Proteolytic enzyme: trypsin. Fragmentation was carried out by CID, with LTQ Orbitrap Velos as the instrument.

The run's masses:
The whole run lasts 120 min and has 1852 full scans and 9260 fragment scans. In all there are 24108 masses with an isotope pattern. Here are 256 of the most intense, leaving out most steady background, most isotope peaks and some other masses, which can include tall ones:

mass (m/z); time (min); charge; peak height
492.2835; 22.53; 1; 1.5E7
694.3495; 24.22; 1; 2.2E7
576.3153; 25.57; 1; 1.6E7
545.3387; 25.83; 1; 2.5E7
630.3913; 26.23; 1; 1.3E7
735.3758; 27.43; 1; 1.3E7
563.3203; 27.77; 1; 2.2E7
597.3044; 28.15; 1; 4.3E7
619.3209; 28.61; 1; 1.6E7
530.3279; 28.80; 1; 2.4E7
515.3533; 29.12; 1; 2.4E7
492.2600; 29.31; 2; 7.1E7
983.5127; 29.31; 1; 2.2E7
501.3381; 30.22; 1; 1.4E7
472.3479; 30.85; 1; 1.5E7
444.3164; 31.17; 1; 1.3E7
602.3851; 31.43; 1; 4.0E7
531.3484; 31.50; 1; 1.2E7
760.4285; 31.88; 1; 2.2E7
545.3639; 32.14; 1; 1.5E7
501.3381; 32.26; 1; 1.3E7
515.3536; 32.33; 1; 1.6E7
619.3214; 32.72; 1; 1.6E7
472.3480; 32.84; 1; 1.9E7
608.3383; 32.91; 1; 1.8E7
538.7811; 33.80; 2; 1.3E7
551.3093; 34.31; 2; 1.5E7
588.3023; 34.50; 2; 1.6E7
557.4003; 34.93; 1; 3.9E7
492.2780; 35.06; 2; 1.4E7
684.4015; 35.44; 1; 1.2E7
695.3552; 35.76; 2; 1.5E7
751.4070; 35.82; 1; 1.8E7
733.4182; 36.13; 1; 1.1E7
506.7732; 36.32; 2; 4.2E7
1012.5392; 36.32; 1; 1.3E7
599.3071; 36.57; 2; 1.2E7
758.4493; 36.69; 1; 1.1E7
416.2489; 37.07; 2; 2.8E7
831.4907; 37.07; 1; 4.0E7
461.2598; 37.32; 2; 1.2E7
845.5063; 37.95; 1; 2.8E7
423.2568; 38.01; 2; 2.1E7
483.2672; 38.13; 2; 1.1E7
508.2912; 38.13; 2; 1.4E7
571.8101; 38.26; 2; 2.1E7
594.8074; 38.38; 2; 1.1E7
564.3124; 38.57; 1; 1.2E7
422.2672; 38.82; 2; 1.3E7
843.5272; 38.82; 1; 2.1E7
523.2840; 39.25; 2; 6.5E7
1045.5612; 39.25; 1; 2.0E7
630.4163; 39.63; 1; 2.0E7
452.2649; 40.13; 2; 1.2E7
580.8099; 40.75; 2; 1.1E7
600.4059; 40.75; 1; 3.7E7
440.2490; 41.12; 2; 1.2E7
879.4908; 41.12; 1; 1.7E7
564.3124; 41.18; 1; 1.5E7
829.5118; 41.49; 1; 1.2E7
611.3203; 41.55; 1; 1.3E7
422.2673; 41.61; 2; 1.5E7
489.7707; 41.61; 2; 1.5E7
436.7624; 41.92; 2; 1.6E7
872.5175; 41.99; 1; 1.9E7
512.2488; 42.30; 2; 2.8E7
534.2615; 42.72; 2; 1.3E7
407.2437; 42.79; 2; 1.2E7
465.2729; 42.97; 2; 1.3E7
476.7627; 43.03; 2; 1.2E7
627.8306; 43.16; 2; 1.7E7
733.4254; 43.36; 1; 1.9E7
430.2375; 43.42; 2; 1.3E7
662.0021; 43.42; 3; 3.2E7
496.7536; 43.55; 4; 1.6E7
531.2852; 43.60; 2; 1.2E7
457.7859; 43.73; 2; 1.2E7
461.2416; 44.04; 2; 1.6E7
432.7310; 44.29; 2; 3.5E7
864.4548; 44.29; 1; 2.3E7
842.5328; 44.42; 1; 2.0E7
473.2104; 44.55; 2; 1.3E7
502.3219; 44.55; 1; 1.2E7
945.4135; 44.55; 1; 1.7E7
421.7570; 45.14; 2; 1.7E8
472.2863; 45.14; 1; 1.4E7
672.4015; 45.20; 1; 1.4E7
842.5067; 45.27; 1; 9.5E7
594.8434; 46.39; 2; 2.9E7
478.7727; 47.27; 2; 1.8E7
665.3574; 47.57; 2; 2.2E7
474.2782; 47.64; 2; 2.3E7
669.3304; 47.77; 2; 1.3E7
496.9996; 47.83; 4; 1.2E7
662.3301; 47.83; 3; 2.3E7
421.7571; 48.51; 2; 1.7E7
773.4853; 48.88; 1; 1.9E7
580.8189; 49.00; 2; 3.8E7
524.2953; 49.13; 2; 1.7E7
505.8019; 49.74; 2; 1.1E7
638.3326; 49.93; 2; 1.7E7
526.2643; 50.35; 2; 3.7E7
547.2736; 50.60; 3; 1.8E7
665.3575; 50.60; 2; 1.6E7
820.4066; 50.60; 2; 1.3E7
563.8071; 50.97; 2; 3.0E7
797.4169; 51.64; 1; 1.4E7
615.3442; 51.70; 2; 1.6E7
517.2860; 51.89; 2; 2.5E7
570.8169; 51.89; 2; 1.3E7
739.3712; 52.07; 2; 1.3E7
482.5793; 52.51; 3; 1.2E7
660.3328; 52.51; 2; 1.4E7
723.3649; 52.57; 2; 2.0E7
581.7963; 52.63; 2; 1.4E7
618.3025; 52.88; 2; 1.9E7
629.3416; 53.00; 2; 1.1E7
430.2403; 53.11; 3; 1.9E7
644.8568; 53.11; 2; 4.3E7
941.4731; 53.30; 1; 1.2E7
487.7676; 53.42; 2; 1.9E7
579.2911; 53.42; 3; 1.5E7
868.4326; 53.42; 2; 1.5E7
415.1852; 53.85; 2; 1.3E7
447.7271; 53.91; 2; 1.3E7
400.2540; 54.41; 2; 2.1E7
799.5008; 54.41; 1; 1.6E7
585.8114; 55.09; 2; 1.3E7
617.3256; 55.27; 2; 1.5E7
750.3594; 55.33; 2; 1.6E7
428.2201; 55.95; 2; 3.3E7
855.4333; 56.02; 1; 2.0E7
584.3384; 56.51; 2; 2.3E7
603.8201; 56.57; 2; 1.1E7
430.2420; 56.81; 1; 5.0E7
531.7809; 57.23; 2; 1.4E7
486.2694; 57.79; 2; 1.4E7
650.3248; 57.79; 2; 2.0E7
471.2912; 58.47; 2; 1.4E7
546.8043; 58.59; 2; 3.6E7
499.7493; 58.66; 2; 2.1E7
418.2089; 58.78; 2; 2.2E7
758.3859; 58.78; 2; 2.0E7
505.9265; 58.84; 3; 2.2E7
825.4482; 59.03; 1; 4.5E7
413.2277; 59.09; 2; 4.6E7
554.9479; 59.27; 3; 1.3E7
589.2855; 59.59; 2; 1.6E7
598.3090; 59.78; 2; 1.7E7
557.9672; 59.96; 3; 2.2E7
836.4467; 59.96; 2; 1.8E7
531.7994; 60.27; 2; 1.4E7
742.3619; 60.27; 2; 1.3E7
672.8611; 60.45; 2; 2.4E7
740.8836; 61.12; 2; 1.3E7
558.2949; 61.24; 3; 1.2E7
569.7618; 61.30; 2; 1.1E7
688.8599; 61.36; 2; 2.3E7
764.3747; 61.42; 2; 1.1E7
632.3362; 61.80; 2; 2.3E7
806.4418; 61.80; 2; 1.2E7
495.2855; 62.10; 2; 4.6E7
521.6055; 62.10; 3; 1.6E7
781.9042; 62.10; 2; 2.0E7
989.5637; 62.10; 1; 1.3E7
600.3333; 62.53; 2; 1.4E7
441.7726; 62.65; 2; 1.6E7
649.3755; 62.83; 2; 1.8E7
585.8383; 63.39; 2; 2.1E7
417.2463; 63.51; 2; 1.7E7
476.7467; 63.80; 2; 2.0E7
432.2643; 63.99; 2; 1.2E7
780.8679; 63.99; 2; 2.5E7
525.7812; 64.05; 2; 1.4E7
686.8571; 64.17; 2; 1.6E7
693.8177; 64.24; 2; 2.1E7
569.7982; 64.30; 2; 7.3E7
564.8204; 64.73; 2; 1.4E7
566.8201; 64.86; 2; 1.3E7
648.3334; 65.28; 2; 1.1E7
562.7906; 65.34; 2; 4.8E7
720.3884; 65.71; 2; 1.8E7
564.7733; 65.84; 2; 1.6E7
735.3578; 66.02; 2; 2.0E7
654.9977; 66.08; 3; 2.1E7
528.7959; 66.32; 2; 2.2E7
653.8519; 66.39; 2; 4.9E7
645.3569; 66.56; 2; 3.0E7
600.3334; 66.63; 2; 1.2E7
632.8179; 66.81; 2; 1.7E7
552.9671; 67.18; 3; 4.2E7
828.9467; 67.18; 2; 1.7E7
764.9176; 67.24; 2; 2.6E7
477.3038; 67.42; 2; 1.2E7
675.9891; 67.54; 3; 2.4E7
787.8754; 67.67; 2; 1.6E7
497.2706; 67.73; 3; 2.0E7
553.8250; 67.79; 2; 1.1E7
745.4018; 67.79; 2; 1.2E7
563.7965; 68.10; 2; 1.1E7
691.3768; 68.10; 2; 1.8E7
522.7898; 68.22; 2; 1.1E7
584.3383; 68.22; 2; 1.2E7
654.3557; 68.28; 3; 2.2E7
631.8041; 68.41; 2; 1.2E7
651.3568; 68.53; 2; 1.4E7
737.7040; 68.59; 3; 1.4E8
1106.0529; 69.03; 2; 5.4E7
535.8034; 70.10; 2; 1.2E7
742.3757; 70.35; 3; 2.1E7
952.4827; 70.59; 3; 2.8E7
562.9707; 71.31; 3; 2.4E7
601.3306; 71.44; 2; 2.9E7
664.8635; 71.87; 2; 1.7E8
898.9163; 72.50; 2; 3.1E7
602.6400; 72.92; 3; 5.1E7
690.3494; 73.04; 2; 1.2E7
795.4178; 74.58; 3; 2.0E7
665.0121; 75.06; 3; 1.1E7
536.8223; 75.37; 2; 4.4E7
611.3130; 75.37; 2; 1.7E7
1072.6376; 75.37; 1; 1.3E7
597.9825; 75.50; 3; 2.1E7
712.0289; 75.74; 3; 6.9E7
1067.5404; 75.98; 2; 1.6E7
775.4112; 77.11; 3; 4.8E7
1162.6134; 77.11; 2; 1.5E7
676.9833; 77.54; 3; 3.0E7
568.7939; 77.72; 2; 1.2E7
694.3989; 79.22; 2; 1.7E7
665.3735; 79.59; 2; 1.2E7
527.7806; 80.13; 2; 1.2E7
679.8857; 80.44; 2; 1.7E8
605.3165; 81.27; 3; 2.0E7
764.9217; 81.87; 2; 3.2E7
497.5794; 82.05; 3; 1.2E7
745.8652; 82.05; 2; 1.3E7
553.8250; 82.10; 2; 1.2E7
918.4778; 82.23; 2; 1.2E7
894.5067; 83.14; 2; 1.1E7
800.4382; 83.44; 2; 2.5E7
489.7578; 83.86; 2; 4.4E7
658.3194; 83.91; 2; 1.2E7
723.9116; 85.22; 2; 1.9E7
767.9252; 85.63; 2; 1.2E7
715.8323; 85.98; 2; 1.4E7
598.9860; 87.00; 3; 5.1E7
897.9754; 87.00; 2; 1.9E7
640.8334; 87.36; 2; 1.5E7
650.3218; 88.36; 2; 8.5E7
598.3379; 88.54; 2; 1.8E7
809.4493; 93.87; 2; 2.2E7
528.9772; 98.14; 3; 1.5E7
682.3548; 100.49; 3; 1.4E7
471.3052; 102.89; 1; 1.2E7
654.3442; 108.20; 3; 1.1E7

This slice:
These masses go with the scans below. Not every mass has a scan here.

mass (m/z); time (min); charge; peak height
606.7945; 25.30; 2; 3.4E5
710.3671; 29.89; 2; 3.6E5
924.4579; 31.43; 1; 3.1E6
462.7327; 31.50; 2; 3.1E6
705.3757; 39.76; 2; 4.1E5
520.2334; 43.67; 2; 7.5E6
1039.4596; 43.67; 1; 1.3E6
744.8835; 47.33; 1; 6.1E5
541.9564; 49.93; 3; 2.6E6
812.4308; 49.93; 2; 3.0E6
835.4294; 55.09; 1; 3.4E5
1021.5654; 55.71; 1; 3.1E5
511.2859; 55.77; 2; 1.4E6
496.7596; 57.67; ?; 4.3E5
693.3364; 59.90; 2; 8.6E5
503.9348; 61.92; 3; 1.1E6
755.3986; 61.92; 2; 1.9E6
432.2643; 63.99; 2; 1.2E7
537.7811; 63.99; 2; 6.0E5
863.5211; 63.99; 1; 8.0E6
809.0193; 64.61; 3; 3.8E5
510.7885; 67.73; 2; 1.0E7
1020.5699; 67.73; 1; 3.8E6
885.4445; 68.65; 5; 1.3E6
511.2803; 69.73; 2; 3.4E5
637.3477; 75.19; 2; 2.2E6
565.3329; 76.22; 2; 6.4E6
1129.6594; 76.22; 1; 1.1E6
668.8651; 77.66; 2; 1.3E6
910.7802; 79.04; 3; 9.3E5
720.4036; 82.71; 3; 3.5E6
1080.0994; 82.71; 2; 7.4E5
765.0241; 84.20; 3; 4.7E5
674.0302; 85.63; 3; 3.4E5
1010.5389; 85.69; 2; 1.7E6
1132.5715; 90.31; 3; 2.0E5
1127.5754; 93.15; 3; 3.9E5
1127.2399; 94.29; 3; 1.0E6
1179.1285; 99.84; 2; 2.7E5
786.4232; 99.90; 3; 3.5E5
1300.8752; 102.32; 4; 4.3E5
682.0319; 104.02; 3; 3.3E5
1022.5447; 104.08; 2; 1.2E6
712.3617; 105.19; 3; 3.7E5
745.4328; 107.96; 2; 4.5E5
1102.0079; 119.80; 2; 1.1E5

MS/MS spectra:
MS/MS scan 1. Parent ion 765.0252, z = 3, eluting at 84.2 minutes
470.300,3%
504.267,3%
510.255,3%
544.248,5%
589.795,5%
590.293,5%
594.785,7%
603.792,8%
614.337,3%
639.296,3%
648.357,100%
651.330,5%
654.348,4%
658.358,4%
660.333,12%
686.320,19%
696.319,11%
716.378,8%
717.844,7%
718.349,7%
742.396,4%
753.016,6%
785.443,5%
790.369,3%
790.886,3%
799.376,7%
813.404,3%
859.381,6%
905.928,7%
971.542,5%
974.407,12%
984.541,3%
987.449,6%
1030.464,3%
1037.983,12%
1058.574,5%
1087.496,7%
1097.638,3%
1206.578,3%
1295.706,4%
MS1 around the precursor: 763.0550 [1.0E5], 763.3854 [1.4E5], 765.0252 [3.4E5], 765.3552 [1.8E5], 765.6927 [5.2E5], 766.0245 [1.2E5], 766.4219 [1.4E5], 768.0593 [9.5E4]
Best hit: AFTYGETVHSLIDYGEFESK [99%]
Peak annotations: [(510.26, "y4"), (639.30, "y5"), (696.32, "y6"), (859.38, "y7"), (974.41, "y8"), (1087.50, "y9"), (544.25, "y9(2+)"), (905.93, "y16(2+)"), (987.45, "y17(2+)"), (1037.98, "y18(2+)"), (1206.58, "b11"), (603.79, "b11(2+)"), (660.33, "b12(2+)"), (717.84, "b13(2+)"), (799.38, "b14(2+)"), (1030.46, "b18(2+)"), (594.79, "b11-H2O(2+)"), (651.33, "b12-H2O(2+)"), (790.37, "b14-H2O(2+)"), (718.35, "b13(2+)+i")]

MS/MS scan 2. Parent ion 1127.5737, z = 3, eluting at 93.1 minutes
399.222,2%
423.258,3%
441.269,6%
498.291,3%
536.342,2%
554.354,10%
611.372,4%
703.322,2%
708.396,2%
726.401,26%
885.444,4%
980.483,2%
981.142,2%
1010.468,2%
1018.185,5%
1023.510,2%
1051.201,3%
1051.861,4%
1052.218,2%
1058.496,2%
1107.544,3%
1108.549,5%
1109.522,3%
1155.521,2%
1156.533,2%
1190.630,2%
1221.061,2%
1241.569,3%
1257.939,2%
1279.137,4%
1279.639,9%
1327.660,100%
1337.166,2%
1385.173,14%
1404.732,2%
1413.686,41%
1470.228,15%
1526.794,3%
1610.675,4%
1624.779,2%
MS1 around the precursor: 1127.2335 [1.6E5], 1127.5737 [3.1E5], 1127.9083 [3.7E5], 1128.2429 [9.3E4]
Best hit: EVVILGDPPPSGSIYGADFFKPGELVSATGMTK with an M+1 precursor [60%]; another sequence or form [40%]
Peak annotations: [(1279.14, "y25(2+)"), (1327.66, "y26(2+)"), (1385.17, "y27(2+)"), (1413.69, "y28(2+)"), (1470.23, "y29(2+)"), (1018.19, "y30(3+)"), (1051.20, "y31(3+)"), (441.27, "b4"), (554.35, "b5"), (611.37, "b6"), (726.40, "b7"), (423.26, "b4-H2O"), (536.34, "b5-H2O"), (708.40, "b7-H2O"), (399.22, "ILGD internal"), (1279.64, "y25(2+)+i")]

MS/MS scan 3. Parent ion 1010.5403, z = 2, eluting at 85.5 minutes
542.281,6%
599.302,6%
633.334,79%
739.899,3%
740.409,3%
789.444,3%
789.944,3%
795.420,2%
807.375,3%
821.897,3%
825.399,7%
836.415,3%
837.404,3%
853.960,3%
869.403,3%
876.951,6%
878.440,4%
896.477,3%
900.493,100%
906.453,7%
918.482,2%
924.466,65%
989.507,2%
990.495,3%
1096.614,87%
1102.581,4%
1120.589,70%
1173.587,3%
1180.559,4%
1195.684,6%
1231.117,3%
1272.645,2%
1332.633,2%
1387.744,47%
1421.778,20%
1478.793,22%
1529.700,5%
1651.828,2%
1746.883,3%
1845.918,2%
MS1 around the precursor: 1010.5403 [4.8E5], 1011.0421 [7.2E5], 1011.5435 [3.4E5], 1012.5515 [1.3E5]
Best hit: LAEEVGPEVPVPGIPFDVR [99%]
Peak annotations: [(633.33, "y5"), (900.49, "y8"), (1096.61, "y10"), (1195.68, "y11"), (1421.78, "y13"), (1478.79, "y14"), (739.90, "y14(2+)"), (789.44, "y15(2+)"), (853.96, "y16(2+)"), (918.48, "y17(2+)"), (542.28, "b5"), (599.30, "b6"), (825.40, "b8"), (924.47, "b9"), (1120.59, "b11"), (1387.74, "b14"), (1746.88, "b17"), (906.45, "b9-H2O"), (1102.58, "b11-H2O"), (896.48, "a9"), (789.94, "y15(2+)+i")]

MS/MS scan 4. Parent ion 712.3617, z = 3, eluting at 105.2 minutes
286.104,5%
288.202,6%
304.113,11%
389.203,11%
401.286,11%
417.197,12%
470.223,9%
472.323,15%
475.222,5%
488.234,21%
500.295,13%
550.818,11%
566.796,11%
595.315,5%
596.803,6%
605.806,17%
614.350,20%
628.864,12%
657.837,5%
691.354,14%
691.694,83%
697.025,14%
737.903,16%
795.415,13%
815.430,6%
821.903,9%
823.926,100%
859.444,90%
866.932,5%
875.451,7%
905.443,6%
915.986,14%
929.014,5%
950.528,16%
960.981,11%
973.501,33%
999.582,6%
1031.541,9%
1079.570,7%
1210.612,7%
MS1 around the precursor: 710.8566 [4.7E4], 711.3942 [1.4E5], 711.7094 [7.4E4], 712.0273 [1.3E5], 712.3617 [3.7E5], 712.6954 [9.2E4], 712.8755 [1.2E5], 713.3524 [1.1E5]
Best hit: unidentified

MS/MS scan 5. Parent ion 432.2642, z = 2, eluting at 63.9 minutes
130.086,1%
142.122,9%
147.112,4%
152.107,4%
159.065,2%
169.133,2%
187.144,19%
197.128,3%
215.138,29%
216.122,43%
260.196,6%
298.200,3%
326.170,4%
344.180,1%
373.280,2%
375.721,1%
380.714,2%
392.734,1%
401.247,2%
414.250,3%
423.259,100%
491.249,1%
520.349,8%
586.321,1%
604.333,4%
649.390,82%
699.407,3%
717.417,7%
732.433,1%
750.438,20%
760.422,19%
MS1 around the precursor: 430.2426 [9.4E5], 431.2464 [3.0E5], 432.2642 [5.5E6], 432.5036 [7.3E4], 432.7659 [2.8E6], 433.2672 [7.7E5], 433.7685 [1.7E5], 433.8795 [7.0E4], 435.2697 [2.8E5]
Best hit: LTEFLIK [99%]
Peak annotations: [(147.11, "y1"), (260.20, "y2"), (373.28, "y3"), (520.35, "y4"), (649.39, "y5"), (750.44, "y6"), (375.72, "y6(2+)"), (215.14, "b2"), (344.18, "b3"), (491.25, "b4"), (604.33, "b5"), (717.42, "b6"), (130.09, "y1-NH3"), (732.43, "y6-H2O"), (197.13, "b2-H2O"), (326.17, "b3-H2O"), (586.32, "b5-H2O"), (699.41, "b6-H2O"), (187.14, "a2"), (423.26, "precursor-H2O(2+)")]

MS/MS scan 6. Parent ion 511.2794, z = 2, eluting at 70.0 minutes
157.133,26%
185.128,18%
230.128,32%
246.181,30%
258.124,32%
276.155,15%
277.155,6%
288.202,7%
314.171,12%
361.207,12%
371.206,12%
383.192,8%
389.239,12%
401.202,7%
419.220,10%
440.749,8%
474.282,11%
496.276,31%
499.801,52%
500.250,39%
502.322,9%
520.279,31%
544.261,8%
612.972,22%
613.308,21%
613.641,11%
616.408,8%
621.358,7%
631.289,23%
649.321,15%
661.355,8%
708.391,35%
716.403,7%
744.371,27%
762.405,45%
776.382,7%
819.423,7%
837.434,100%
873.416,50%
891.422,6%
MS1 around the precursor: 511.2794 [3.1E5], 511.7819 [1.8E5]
Best hit: AIESIFN(+0.98)VK [99%]
Peak annotations: [(246.18, "y2"), (361.21, "y3"), (621.36, "y5"), (708.39, "y6"), (837.43, "y7"), (419.22, "y7(2+)"), (185.13, "b2"), (314.17, "b3"), (401.20, "b4"), (661.36, "b6"), (776.38, "b7"), (819.42, "y7-H2O"), (383.19, "b4-H2O"), (496.28, "b5-H2O"), (157.13, "a2")]

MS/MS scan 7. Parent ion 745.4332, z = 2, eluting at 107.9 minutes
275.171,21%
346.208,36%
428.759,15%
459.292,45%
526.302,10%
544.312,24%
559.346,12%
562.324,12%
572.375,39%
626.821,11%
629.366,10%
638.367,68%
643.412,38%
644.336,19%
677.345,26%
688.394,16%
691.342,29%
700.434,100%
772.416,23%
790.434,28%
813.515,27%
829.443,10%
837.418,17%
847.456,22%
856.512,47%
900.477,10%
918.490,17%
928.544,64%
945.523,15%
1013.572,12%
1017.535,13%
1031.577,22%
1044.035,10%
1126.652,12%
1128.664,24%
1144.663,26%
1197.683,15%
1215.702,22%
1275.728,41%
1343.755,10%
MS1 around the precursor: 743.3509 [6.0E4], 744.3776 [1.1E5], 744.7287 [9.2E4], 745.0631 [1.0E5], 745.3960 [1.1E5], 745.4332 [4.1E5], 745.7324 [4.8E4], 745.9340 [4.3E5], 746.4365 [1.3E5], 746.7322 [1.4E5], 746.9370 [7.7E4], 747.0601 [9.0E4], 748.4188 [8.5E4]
Best hit: TIFSLDLGALLAGAK [99%]
Peak annotations: [(275.17, "y3"), (346.21, "y4"), (459.29, "y5"), (572.38, "y6"), (643.41, "y7"), (700.43, "y8"), (813.52, "y9"), (928.54, "y10"), (1128.66, "y12"), (1275.73, "y13"), (638.37, "y13(2+)"), (562.32, "b5"), (677.35, "b6"), (790.43, "b7"), (847.46, "b8"), (918.49, "b9"), (1031.58, "b10"), (1144.66, "b11"), (1215.70, "b12"), (1343.76, "b14"), (629.37, "y13-H2O(2+)"), (544.31, "b5-H2O"), (772.42, "b7-H2O"), (829.44, "b8-H2O"), (900.48, "b9-H2O"), (1013.57, "b10-H2O"), (1126.65, "b11-H2O"), (1197.68, "b12-H2O")]

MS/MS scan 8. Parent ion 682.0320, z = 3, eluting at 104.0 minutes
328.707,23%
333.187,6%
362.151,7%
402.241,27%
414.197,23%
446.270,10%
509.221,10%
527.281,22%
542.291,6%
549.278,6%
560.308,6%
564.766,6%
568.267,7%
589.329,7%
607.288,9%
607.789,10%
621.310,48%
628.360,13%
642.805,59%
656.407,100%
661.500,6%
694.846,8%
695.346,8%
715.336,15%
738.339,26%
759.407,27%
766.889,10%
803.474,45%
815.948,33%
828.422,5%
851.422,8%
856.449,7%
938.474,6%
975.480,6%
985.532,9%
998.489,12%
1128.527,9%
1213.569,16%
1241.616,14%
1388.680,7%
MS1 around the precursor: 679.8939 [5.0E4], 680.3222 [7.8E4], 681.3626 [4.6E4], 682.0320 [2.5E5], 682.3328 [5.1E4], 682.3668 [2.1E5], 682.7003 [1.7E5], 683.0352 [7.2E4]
Best hit: GGEAVLFDPGGAGLFPILSAR [90%]
Peak annotations: [(333.19, "y3"), (446.27, "y4"), (656.41, "y6"), (328.71, "y6(2+)"), (803.47, "y7"), (402.24, "y7(2+)"), (628.36, "y13(2+)"), (759.41, "y15(2+)"), (815.95, "y16(2+)"), (414.20, "b5"), (527.28, "b6"), (1128.53, "b13"), (1241.62, "b14"), (1388.68, "b15")]

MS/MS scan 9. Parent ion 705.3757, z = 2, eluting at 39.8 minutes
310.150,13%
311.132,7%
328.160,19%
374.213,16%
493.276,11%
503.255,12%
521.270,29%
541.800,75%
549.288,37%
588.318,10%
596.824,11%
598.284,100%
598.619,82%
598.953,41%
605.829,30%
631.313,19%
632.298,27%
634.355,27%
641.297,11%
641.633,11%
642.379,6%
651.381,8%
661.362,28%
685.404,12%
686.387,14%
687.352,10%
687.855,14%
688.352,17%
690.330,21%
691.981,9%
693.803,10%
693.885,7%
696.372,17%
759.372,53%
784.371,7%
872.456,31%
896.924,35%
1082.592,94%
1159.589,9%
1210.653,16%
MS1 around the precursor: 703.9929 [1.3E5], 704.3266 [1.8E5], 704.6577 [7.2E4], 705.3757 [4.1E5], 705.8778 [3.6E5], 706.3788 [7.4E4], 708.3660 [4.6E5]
Best hit: QAQPIIQQEAQR [99%]
Peak annotations: [(374.21, "y3"), (503.26, "y4"), (631.31, "y5"), (759.37, "y6"), (872.46, "y7"), (493.28, "y8(2+)"), (1082.59, "y9"), (541.80, "y9(2+)"), (1210.65, "y10"), (605.83, "y10(2+)"), (328.16, "b3"), (651.38, "b6"), (596.82, "y10-H2O(2+)"), (310.15, "b3-H2O"), (311.13, "b3-NH3"), (521.27, "b5-NH3"), (634.36, "b6-NH3"), (696.37, "precursor-H2O(2+)")]

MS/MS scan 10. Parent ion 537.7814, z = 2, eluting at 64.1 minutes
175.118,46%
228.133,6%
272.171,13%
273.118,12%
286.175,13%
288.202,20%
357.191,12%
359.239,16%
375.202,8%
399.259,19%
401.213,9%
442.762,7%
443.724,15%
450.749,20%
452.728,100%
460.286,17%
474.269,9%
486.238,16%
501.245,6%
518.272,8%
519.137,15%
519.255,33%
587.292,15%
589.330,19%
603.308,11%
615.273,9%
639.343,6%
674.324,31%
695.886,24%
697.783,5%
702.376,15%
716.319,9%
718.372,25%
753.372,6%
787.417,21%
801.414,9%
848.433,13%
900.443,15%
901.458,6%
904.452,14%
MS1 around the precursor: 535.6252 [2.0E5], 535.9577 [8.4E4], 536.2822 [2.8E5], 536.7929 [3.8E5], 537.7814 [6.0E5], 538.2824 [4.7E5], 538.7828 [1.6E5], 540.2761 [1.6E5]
Best hit: GLWEETAIR [99%]
Peak annotations: [(175.12, "y1"), (288.20, "y2"), (359.24, "y3"), (460.29, "y4"), (589.33, "y5"), (718.37, "y6"), (904.45, "y7"), (452.73, "y7(2+)"), (357.19, "b3"), (486.24, "b4"), (615.27, "b5"), (716.32, "b6"), (900.44, "b8"), (443.72, "y7-H2O(2+)"), (286.18, "TAI internal")]

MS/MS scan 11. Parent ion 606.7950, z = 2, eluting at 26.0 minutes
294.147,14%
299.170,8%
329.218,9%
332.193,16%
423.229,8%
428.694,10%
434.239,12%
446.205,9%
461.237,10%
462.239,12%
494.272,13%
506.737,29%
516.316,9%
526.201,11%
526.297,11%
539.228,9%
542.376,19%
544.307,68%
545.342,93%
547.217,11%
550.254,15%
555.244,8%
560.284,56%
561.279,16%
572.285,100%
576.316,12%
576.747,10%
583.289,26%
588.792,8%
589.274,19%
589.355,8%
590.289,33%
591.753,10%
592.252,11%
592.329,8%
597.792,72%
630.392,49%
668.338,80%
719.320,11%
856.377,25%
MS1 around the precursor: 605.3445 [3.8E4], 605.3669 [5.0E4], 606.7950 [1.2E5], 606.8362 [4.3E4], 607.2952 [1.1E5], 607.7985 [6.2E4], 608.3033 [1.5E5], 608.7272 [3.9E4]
Best hit: LSGVHEEEGQK [99%]
Peak annotations: [(332.19, "y3"), (461.24, "y4"), (719.32, "y6"), (856.38, "y7"), (428.69, "y7(2+)"), (506.74, "y9(2+)"), (550.25, "y10(2+)"), (494.27, "b5"), (597.79, "precursor-H2O(2+)")]

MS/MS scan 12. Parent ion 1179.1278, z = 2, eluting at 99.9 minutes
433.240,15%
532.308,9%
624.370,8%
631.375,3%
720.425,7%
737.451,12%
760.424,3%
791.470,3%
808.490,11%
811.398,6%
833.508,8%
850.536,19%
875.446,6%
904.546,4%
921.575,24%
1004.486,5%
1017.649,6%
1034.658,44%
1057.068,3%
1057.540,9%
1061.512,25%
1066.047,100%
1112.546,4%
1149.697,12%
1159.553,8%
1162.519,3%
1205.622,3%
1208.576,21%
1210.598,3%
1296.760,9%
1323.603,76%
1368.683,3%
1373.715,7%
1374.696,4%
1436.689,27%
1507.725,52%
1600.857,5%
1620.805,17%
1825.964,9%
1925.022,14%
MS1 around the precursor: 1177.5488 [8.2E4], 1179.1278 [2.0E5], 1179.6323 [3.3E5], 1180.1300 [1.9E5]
Best hit: LIPVSNLIAIDFGEDEVVTQGK [99%]
Peak annotations: [(433.24, "y4"), (532.31, "y5"), (631.38, "y6"), (760.42, "y7"), (875.45, "y8"), (1004.49, "y9"), (1061.51, "y10"), (1208.58, "y11"), (1323.60, "y12"), (1436.69, "y13"), (1507.73, "y14"), (1620.81, "y15"), (1066.05, "y20(2+)"), (624.37, "b6"), (737.45, "b7"), (850.54, "b8"), (921.58, "b9"), (1034.66, "b10"), (1296.76, "b12"), (1825.96, "b17"), (1925.02, "b18"), (1057.54, "y20-NH3(2+)"), (720.43, "b7-NH3"), (833.51, "b8-NH3"), (904.55, "b9-NH3")]

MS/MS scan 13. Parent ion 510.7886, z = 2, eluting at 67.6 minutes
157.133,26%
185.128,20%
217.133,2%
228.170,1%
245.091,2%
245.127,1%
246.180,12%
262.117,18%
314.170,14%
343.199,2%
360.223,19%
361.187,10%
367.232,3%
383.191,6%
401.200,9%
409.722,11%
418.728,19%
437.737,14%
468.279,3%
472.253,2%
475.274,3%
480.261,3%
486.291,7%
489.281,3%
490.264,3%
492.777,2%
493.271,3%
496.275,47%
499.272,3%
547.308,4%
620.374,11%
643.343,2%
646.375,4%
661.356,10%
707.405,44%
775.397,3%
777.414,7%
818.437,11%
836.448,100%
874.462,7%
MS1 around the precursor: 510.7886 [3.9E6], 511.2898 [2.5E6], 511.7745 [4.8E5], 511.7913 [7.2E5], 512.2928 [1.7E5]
Compared with scan 6, this peptide measures about 0.98 Da lighter. The peaks in common include scan 6's b2, b3, b4, b6 and y2. Shifted by that mass: scan 6's b7 to 775.40, y3 to 360.22, y5 to 620.37, y6 to 707.41, y7 to 836.45.
Best hit: AIESIFNVK [99%]
Peak annotations: [(246.18, "y2"), (360.22, "y3"), (620.37, "y5"), (707.41, "y6"), (836.45, "y7"), (418.73, "y7(2+)"), (475.27, "y8(2+)"), (185.13, "b2"), (314.17, "b3"), (401.20, "b4"), (661.36, "b6"), (775.40, "b7"), (874.46, "b8"), (228.17, "y2-H2O"), (343.20, "y3-NH3"), (489.28, "y4-H2O"), (490.26, "y4-NH3"), (818.44, "y7-H2O"), (409.72, "y7-H2O(2+)"), (383.19, "b4-H2O"), (496.28, "b5-H2O"), (643.34, "b6-H2O"), (157.13, "a2"), (262.12, "FN internal"), (361.19, "FNV internal")]

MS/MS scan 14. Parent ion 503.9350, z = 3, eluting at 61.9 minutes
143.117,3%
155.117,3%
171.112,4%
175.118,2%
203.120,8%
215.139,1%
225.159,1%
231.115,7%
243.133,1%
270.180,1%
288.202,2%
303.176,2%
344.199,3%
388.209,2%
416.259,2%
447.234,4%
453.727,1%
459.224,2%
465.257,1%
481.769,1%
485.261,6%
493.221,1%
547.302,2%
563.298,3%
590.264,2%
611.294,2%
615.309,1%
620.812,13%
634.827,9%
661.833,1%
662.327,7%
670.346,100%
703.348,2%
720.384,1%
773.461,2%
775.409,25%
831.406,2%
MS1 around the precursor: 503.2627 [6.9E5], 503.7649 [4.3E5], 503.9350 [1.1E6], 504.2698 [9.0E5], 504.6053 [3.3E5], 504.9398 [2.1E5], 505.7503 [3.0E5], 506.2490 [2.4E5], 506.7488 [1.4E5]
Best hit: AVVDYSKENPLFK [90%]
Peak annotations: [(481.77, "y8(2+)"), (563.30, "y9(2+)"), (620.81, "y10(2+)"), (670.35, "y11(2+)"), (447.23, "y11(3+)"), (171.11, "b2"), (270.18, "b3"), (661.83, "y11-NH3(2+)"), (143.12, "a2")]

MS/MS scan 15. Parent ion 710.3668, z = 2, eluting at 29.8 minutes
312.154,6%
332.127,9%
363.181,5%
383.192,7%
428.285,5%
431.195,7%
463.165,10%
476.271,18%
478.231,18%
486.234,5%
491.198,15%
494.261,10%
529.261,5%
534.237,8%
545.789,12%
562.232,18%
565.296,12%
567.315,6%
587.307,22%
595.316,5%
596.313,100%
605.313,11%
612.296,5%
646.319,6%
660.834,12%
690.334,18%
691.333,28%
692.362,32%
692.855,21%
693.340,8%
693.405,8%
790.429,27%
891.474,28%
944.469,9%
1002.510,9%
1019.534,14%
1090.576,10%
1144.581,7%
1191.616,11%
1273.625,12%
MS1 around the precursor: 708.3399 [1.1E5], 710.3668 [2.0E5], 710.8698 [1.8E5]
Best hit: VETAQTGKESLEK [99%]
Peak annotations: [(476.27, "y4"), (605.31, "y5"), (790.43, "y7"), (891.47, "y8"), (1019.53, "y9"), (1090.58, "y10"), (545.79, "y10(2+)"), (1191.62, "y11"), (596.31, "y11(2+)"), (660.83, "y12(2+)"), (529.26, "b5"), (944.47, "b9"), (1144.58, "b11"), (1273.63, "b12"), (587.31, "y5-H2O"), (1002.51, "y9-NH3"), (312.15, "b3-H2O"), (383.19, "b4-H2O"), (612.30, "b6-H2O")]

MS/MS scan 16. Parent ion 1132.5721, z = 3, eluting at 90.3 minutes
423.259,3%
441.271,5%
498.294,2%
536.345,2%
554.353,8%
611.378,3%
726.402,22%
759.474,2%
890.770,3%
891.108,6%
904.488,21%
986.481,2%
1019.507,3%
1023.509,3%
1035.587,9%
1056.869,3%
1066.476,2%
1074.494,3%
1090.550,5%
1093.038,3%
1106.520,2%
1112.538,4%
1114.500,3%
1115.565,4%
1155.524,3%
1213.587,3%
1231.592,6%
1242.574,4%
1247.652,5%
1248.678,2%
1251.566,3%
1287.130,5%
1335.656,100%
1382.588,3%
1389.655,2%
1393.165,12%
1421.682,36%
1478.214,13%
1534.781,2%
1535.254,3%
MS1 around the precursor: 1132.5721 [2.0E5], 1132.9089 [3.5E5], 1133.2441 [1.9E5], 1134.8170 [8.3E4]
Best hit: EVVILGDPPPSGSIYGADFFKPGELVSATGM(+15.99)TK [50%]; EVVILGDPPPSGSIYGADFFKP(+15.99)GELVSATGMTK [10%]; another sequence or form [40%]
Same sequence; the site is what is uncertain.
Peak annotations (first sequence): [(1287.13, "y25(2+)"), (1335.66, "y26(2+)"), (1393.17, "y27(2+)"), (1421.68, "y28(2+)"), (1478.21, "y29(2+)"), (1534.78, "y30(2+)"), (1023.51, "y30(3+)"), (441.27, "b4"), (554.35, "b5"), (611.38, "b6"), (726.40, "b7"), (423.26, "b4-H2O"), (536.35, "b5-H2O")]

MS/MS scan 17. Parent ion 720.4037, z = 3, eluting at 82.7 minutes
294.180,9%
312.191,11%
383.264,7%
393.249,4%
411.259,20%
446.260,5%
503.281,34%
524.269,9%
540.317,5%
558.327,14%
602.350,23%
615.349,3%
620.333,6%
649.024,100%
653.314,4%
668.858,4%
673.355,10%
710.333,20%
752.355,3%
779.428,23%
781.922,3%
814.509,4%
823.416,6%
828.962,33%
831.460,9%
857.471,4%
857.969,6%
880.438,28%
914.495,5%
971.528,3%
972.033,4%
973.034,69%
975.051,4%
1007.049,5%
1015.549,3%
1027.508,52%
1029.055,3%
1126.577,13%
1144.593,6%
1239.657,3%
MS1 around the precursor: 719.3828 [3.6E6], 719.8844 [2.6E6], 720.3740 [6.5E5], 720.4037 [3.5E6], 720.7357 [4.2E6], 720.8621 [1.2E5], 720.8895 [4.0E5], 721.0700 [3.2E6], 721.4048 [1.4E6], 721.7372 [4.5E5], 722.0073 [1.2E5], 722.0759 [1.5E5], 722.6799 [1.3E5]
Best hit: ITPSVVAFTDKGEVLVGQ(+0.98)VAK [95%]
Peak annotations: [(446.26, "y4"), (503.28, "y5"), (602.35, "y6"), (814.51, "y8"), (781.92, "y15(2+)"), (831.46, "y16(2+)"), (973.03, "y19(2+)"), (649.02, "y19(3+)"), (312.19, "b3"), (673.36, "b13(2+)"), (779.43, "b15(2+)"), (828.96, "b16(2+)"), (857.47, "b17(2+)"), (971.53, "b19(2+)"), (1007.05, "b20(2+)"), (294.18, "b3-H2O"), (857.97, "b17(2+)+i"), (972.03, "b19(2+)+i")]

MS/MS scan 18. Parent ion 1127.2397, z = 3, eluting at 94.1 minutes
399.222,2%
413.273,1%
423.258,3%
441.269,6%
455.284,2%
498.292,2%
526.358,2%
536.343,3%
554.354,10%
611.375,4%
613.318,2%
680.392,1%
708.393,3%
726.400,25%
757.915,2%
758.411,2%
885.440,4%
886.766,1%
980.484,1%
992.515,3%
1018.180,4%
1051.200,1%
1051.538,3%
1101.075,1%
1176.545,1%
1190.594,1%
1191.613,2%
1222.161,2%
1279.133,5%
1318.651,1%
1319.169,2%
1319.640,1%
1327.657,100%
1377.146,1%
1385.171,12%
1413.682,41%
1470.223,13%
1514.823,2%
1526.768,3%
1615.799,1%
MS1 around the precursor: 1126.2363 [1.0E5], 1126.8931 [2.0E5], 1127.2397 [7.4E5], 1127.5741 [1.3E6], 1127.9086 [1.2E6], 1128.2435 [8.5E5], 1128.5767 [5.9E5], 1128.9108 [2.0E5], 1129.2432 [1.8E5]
Best hit: EVVILGDPPPSGSIYGADFFKPGELVSATGMTK [60%]; another sequence or form [40%]
Peak annotations: [(1279.13, "y25(2+)"), (1327.66, "y26(2+)"), (1385.17, "y27(2+)"), (1413.68, "y28(2+)"), (1470.22, "y29(2+)"), (1526.77, "y30(2+)"), (1018.18, "y30(3+)"), (1051.20, "y31(3+)"), (441.27, "b4"), (554.35, "b5"), (611.38, "b6"), (726.40, "b7"), (1318.65, "y26-H2O(2+)"), (423.26, "b4-H2O"), (536.34, "b5-H2O"), (708.39, "b7-H2O"), (413.27, "a4"), (526.36, "a5"), (399.22, "ILGD internal"), (1051.54, "y31(3+)+i")]

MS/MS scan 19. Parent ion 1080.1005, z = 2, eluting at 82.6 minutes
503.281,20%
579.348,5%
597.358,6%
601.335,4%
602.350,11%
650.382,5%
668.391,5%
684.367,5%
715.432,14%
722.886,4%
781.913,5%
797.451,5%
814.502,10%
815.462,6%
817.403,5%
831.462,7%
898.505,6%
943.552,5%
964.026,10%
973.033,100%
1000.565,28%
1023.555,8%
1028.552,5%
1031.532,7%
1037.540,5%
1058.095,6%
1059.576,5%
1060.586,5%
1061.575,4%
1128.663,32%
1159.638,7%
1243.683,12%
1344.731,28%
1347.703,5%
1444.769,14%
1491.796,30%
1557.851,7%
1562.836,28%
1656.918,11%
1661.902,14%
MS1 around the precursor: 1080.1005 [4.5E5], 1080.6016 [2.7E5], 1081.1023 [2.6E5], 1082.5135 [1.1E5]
The same neutral mass as scan 17, in a different charge state and at about the same time. Shared peaks include scan 17's y5, y6, y8, y15(2+), y16(2+) and y19(2+).
Best hit: ITPSVVAFTDKGEVLVGQ(+0.98)VAK [90%]
Peak annotations: [(503.28, "y5"), (602.35, "y6"), (715.43, "y7"), (814.50, "y8"), (943.55, "y9"), (1000.57, "y10"), (1128.66, "y11"), (1243.68, "y12"), (1344.73, "y13"), (1491.80, "y14"), (1562.84, "y15"), (781.91, "y15(2+)"), (1661.90, "y16"), (831.46, "y16(2+)"), (973.03, "y19(2+)"), (1023.56, "y20(2+)"), (597.36, "b6"), (668.39, "b7"), (815.46, "b8"), (1031.53, "b10"), (1159.64, "b11"), (1444.77, "b14"), (722.89, "b14(2+)"), (1557.85, "b15"), (1656.92, "b16"), (964.03, "y19-H2O(2+)"), (579.35, "b6-H2O"), (650.38, "b7-H2O"), (797.45, "b8-H2O"), (898.51, "b9-H2O"), (601.34, "PSVVAF internal")]

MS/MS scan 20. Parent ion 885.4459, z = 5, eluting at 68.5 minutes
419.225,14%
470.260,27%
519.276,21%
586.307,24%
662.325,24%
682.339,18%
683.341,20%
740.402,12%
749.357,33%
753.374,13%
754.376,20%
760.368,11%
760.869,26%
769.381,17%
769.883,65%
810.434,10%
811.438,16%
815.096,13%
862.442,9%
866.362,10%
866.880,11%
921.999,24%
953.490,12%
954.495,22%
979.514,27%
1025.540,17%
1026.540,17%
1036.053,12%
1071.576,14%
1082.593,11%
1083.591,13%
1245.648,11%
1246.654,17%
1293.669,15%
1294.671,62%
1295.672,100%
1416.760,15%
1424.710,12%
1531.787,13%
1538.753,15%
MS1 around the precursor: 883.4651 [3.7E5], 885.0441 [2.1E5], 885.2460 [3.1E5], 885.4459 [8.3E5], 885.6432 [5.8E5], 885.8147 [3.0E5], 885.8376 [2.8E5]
Best hit: none found

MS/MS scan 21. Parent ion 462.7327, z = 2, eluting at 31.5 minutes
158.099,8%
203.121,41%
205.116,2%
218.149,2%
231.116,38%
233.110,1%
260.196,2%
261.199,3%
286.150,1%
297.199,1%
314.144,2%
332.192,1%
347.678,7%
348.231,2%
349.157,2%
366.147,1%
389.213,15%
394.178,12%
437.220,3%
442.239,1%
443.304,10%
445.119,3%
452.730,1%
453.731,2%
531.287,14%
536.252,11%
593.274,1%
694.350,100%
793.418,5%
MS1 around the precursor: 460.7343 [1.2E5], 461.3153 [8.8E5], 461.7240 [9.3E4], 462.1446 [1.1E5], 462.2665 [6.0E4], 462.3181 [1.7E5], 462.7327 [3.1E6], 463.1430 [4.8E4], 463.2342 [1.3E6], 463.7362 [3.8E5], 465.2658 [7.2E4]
Best hit: MVYAAGNAK [99%]
Peak annotations: [(218.15, "y2"), (332.19, "y3"), (389.21, "y4"), (531.29, "y6"), (694.35, "y7"), (347.68, "y7(2+)"), (793.42, "y8"), (231.12, "b2"), (394.18, "b3"), (536.25, "b5"), (593.27, "b6"), (203.12, "a2"), (453.73, "precursor-H2O(2+)"), (314.14, "AAGN internal")]

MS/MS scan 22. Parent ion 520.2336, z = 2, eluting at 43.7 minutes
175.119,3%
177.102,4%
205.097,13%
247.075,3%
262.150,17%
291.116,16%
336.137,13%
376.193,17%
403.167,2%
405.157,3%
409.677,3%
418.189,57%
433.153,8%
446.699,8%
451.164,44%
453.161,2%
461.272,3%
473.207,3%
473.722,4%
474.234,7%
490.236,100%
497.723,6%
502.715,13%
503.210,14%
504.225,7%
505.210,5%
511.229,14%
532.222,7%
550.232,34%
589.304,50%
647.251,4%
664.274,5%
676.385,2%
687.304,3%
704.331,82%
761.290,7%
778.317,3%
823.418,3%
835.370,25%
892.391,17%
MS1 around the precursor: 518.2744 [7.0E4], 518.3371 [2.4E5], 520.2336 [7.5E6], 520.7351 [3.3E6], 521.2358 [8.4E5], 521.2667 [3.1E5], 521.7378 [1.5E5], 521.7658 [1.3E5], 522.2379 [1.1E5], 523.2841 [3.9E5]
Best hit: FGMDVNNSR [99%]
Peak annotations: [(175.12, "y1"), (262.15, "y2"), (376.19, "y3"), (490.24, "y4"), (589.30, "y5"), (704.33, "y6"), (835.37, "y7"), (418.19, "y7(2+)"), (892.39, "y8"), (446.70, "y8(2+)"), (205.10, "b2"), (336.14, "b3"), (451.16, "b4"), (550.23, "b5"), (664.27, "b6"), (778.32, "b7"), (473.21, "y4-NH3"), (687.30, "y6-NH3"), (409.68, "y7-NH3(2+)"), (433.15, "b4-H2O"), (532.22, "b5-H2O"), (647.25, "b6-NH3"), (761.29, "b7-NH3"), (177.10, "a2"), (511.23, "precursor-H2O(2+)"), (247.08, "MD internal")]

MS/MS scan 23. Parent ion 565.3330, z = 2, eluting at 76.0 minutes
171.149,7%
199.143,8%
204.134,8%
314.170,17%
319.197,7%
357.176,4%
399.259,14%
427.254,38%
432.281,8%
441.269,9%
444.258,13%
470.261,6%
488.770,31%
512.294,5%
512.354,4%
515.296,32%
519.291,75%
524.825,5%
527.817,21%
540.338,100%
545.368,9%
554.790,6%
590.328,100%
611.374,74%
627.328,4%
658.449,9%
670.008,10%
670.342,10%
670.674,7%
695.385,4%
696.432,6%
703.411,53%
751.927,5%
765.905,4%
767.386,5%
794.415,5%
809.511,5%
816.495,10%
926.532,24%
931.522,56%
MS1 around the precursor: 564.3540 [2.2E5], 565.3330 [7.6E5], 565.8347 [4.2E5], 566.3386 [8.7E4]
Best hit: VVDLIAPFAKG [99%]
Peak annotations: [(204.13, "y2"), (519.29, "y5"), (590.33, "y6"), (703.41, "y7"), (816.50, "y8"), (931.52, "y9"), (199.14, "b2"), (314.17, "b3"), (427.25, "b4"), (540.34, "b5"), (611.37, "b6"), (926.53, "b9"), (527.82, "b10(2+)"), (171.15, "a2"), (399.26, "a4"), (441.27, "VDLI internal"), (444.26, "PFAK internal")]

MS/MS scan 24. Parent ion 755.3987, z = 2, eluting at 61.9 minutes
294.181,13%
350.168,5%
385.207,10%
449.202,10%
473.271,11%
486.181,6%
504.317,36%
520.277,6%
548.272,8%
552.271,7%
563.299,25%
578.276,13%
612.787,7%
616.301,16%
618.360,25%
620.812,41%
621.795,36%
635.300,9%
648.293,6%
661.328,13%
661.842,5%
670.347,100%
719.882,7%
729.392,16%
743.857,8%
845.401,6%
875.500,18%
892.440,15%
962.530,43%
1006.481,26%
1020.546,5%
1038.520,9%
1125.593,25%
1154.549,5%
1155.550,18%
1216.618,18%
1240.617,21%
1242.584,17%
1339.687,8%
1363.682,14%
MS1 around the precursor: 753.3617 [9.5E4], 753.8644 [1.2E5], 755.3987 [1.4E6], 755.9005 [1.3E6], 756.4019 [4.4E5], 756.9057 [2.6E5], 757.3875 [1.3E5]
The same neutral mass as scan 14, at another charge and at about the same time. The peaks in common include scan 14's y9(2+), y10(2+) and y11(2+).
Best hit: AVVDYSKENPLFK [99%]
Peak annotations: [(294.18, "y2"), (504.32, "y4"), (618.36, "y5"), (875.50, "y7"), (962.53, "y8"), (1125.59, "y9"), (563.30, "y9(2+)"), (1240.62, "y10"), (620.81, "y10(2+)"), (1339.69, "y11"), (670.35, "y11(2+)"), (719.88, "y12(2+)"), (385.21, "b4"), (548.27, "b5"), (635.30, "b6"), (892.44, "b8"), (1006.48, "b9"), (552.27, "b10(2+)"), (1216.62, "b11"), (1363.68, "b12"), (729.39, "y6-H2O"), (520.28, "a5")]

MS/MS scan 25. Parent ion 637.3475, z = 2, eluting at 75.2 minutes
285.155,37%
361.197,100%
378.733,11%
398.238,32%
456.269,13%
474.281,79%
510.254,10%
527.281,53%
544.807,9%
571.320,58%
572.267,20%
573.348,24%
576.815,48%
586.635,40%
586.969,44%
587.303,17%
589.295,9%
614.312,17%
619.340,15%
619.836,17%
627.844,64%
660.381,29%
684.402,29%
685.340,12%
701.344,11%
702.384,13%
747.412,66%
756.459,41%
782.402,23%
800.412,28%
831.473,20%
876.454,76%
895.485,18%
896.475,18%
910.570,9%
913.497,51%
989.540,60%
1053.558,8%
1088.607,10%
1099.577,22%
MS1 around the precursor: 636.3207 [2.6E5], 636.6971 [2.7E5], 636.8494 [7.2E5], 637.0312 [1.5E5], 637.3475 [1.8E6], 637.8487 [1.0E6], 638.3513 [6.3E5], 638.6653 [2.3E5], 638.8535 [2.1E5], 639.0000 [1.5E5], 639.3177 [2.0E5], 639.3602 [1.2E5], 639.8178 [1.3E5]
Best hit: ANVLESSVLWR [99%]
Peak annotations: [(361.20, "y2"), (474.28, "y3"), (573.35, "y4"), (660.38, "y5"), (747.41, "y6"), (876.45, "y7"), (989.54, "y8"), (1088.61, "y9"), (544.81, "y9(2+)"), (285.16, "b3"), (398.24, "b4"), (527.28, "b5"), (614.31, "b6"), (701.34, "b7"), (800.41, "b8"), (913.50, "b9"), (1099.58, "b10"), (456.27, "y3-H2O"), (510.25, "b5-NH3"), (782.40, "b8-H2O"), (895.49, "b9-H2O"), (896.48, "b9-NH3")]

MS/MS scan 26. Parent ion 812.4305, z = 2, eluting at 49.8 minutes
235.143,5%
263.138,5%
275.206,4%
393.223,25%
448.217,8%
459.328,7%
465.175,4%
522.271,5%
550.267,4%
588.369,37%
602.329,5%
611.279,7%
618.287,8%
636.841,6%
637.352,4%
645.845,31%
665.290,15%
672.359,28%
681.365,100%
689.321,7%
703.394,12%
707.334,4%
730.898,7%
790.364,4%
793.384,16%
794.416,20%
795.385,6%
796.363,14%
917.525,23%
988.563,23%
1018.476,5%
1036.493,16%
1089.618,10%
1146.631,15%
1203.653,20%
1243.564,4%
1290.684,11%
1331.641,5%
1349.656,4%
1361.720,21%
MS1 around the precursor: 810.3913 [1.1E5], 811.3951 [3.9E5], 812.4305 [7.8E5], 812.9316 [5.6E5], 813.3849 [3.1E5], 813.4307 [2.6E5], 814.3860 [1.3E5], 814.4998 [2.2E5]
Best hit: YVASGGTATLDEAIKK [99%]
Peak annotations: [(275.21, "y2"), (459.33, "y4"), (588.37, "y5"), (703.39, "y6"), (917.53, "y8"), (988.56, "y9"), (1089.62, "y10"), (1146.63, "y11"), (1203.65, "y12"), (602.33, "y12(2+)"), (1290.68, "y13"), (645.85, "y13(2+)"), (1361.72, "y14"), (681.37, "y14(2+)"), (730.90, "y15(2+)"), (263.14, "b2"), (707.33, "b8"), (1036.49, "b11"), (1349.66, "b14"), (636.84, "y13-H2O(2+)"), (672.36, "y14-H2O(2+)"), (618.29, "b7-H2O"), (689.32, "b8-H2O"), (790.36, "b9-H2O"), (1018.48, "b11-H2O"), (1331.64, "b14-H2O"), (235.14, "a2")]

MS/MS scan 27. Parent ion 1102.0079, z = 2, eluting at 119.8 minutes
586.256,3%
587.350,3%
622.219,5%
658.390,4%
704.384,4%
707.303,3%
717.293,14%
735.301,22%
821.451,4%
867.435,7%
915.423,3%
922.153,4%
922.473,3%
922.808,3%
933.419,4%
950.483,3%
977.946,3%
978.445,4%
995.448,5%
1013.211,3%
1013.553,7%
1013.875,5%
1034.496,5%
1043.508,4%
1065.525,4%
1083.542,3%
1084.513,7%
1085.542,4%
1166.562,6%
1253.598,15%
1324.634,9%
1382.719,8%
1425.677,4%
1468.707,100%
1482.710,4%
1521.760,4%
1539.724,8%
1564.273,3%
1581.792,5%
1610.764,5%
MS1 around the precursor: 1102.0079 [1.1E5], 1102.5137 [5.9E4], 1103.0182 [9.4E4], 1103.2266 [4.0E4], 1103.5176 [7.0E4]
Best hit: MTMQ(+0.98)EIPFDEIYDLMGIR [50%]; another sequence or form [50%]
Peak annotations: [(867.44, "y7"), (1468.71, "y12"), (1581.79, "y13"), (622.22, "b5"), (735.30, "b6"), (717.29, "b6-H2O"), (707.30, "a6")]

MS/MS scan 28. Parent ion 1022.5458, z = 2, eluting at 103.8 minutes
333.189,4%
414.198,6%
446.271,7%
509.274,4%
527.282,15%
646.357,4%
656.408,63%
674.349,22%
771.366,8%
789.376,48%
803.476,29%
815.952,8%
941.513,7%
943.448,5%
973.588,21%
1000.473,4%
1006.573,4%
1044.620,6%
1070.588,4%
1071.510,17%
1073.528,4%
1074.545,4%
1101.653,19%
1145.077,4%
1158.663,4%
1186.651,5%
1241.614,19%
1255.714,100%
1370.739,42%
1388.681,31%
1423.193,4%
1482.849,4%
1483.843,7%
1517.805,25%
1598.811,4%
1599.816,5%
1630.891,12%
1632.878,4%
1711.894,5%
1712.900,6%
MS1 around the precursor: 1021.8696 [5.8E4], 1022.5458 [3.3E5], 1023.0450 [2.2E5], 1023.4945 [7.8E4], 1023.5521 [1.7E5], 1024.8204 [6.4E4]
The same neutral mass as scan 8, at another charge and at about the same time. The peaks in common include that scan's b6, b14, b15, y3, y4, y6, y7 and y16(2+).
Best hit: GGEAVLFDPGGAGLFPILSAR [99%]
Peak annotations: [(333.19, "y3"), (446.27, "y4"), (656.41, "y6"), (803.48, "y7"), (973.59, "y9"), (1044.62, "y10"), (1158.66, "y12"), (1255.71, "y13"), (1370.74, "y14"), (1517.81, "y15"), (1630.89, "y16"), (815.95, "y16(2+)"), (414.20, "b5"), (527.28, "b6"), (674.35, "b7"), (789.38, "b8"), (943.45, "b10"), (1000.47, "b11"), (1071.51, "b12"), (1241.61, "b14"), (1388.68, "b15"), (1598.81, "b17"), (1711.89, "b18"), (509.27, "b6-H2O"), (771.37, "b8-H2O"), (646.36, "a7"), (1599.82, "b17+i"), (1712.90, "b18+i")]

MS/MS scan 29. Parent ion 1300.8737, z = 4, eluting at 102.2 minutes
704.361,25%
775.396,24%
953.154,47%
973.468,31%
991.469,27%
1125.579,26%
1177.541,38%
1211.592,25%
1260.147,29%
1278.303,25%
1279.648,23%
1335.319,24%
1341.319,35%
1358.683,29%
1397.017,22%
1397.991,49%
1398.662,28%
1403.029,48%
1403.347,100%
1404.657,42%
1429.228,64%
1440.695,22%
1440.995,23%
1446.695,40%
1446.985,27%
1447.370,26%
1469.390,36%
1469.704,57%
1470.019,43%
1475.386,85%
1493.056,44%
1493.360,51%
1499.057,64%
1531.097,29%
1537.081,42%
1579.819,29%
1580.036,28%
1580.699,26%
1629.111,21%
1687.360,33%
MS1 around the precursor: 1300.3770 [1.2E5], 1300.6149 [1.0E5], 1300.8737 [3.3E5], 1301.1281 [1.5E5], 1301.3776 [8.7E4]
Best hit: none found

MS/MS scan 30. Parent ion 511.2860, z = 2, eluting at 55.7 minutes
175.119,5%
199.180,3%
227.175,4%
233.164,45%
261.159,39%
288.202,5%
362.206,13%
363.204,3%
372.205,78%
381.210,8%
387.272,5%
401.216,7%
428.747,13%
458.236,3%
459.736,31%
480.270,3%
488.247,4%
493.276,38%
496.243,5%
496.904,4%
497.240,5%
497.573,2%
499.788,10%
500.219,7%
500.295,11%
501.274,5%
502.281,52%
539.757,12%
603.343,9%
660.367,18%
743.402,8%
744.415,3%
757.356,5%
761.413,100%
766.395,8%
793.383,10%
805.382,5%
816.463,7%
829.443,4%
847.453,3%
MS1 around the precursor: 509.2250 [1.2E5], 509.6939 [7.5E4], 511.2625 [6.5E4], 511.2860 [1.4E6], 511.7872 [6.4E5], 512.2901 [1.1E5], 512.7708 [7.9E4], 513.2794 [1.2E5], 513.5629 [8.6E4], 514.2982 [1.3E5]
Best hit: FLTGSEVIR [99%]
Peak annotations: [(175.12, "y1"), (288.20, "y2"), (387.27, "y3"), (603.34, "y5"), (660.37, "y6"), (761.41, "y7"), (381.21, "y7(2+)"), (261.16, "b2"), (362.21, "b3"), (847.45, "b8"), (743.40, "y7-H2O"), (372.21, "y7-H2O(2+)"), (428.75, "y8-H2O(2+)"), (401.22, "b4-H2O"), (488.25, "b5-H2O"), (829.44, "b8-H2O"), (233.16, "a2"), (502.28, "precursor-H2O(2+)")]

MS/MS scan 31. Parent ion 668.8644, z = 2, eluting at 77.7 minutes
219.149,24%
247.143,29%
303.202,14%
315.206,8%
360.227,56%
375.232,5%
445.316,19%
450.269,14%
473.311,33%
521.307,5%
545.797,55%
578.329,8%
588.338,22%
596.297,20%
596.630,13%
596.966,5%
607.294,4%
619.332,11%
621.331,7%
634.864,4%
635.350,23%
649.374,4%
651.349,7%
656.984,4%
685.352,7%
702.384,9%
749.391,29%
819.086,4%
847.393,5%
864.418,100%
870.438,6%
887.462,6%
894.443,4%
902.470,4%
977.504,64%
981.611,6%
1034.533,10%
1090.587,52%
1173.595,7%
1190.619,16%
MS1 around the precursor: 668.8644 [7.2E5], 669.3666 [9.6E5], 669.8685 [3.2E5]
Best hit: VFLIDNGGAFGVK [99%]
Peak annotations: [(303.20, "y3"), (450.27, "y4"), (521.31, "y5"), (578.33, "y6"), (635.35, "y7"), (749.39, "y8"), (864.42, "y9"), (977.50, "y10"), (1090.59, "y11"), (545.80, "y11(2+)"), (619.33, "y12(2+)"), (247.14, "b2"), (360.23, "b3"), (473.31, "b4"), (588.34, "b5"), (702.38, "b6"), (887.46, "b9"), (1034.53, "b10"), (1190.62, "b12"), (847.39, "y9-NH3"), (685.35, "b6-NH3"), (870.44, "b9-NH3"), (1173.60, "b12-NH3"), (219.15, "a2"), (445.32, "a4")]

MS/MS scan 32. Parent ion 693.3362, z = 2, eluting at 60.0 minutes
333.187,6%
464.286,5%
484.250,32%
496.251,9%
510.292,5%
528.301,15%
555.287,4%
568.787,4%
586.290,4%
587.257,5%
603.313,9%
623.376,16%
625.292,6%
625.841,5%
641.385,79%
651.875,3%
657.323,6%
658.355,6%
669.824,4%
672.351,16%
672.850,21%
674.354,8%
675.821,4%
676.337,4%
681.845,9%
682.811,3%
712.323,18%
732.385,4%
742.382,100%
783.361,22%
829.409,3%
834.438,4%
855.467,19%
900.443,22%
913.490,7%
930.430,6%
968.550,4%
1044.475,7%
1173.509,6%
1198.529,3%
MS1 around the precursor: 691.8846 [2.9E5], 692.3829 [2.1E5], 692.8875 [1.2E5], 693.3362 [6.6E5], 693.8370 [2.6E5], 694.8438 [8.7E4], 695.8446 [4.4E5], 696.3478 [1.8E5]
Best hit: VLENFASEYSAR [99%]
Peak annotations: [(333.19, "y3"), (496.25, "y4"), (625.29, "y5"), (712.32, "y6"), (783.36, "y7"), (930.43, "y8"), (1044.48, "y9"), (1173.51, "y10"), (587.26, "y10(2+)"), (603.31, "b5"), (674.35, "b6"), (586.29, "b5-NH3"), (657.32, "b6-NH3")]

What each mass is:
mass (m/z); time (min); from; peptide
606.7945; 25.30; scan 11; LSGVHEEEGQK
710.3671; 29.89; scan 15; VETAQTGKESLEK
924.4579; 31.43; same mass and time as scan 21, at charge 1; MVYAAGNAK
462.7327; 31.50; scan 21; MVYAAGNAK
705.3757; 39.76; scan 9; QAQPIIQQEAQR
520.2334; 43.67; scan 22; FGMDVNNSR
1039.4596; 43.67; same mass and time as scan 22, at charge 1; FGMDVNNSR
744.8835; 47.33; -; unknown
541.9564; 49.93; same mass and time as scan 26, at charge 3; YVASGGTATLDEAIKK
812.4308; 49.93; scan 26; YVASGGTATLDEAIKK
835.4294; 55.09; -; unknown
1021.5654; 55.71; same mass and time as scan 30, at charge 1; FLTGSEVIR
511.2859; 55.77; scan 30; FLTGSEVIR
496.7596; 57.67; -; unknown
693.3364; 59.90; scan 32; VLENFASEYSAR
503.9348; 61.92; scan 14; AVVDYSKENPLFK
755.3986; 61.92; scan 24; AVVDYSKENPLFK
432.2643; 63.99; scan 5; LTEFLIK
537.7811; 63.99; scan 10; GLWEETAIR
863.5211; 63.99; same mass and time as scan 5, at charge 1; LTEFLIK
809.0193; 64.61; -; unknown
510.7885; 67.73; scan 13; AIESIFNVK
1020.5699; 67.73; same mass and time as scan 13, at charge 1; AIESIFNVK
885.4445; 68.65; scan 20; unknown
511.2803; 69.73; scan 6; AIESIFN(+0.98)VK
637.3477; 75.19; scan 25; ANVLESSVLWR
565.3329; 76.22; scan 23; VVDLIAPFAKG
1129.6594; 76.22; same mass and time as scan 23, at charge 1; VVDLIAPFAKG
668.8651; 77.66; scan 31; VFLIDNGGAFGVK
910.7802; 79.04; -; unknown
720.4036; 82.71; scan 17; ITPSVVAFTDKGEVLVGQ(+0.98)VAK
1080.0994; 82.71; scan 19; ITPSVVAFTDKGEVLVGQ(+0.98)VAK
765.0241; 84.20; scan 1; AFTYGETVHSLIDYGEFESK
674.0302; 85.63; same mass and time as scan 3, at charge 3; LAEEVGPEVPVPGIPFDVR
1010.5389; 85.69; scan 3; LAEEVGPEVPVPGIPFDVR
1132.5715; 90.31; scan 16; EVVILGDPPPSGSIYGADFFKPGELVSATGM(+15.99)TK (uncertain)
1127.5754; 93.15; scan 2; EVVILGDPPPSGSIYGADFFKPGELVSATGMTK with an M+1 precursor (uncertain)
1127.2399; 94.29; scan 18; EVVILGDPPPSGSIYGADFFKPGELVSATGMTK (uncertain)
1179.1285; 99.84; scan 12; LIPVSNLIAIDFGEDEVVTQGK
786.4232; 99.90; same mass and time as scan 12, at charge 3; LIPVSNLIAIDFGEDEVVTQGK
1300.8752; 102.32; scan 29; unknown
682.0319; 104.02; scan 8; GGEAVLFDPGGAGLFPILSAR
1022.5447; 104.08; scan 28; GGEAVLFDPGGAGLFPILSAR
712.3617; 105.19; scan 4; unknown
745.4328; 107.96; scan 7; TIFSLDLGALLAGAK
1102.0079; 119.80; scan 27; MTMQ(+0.98)EIPFDEIYDLMGIR (uncertain)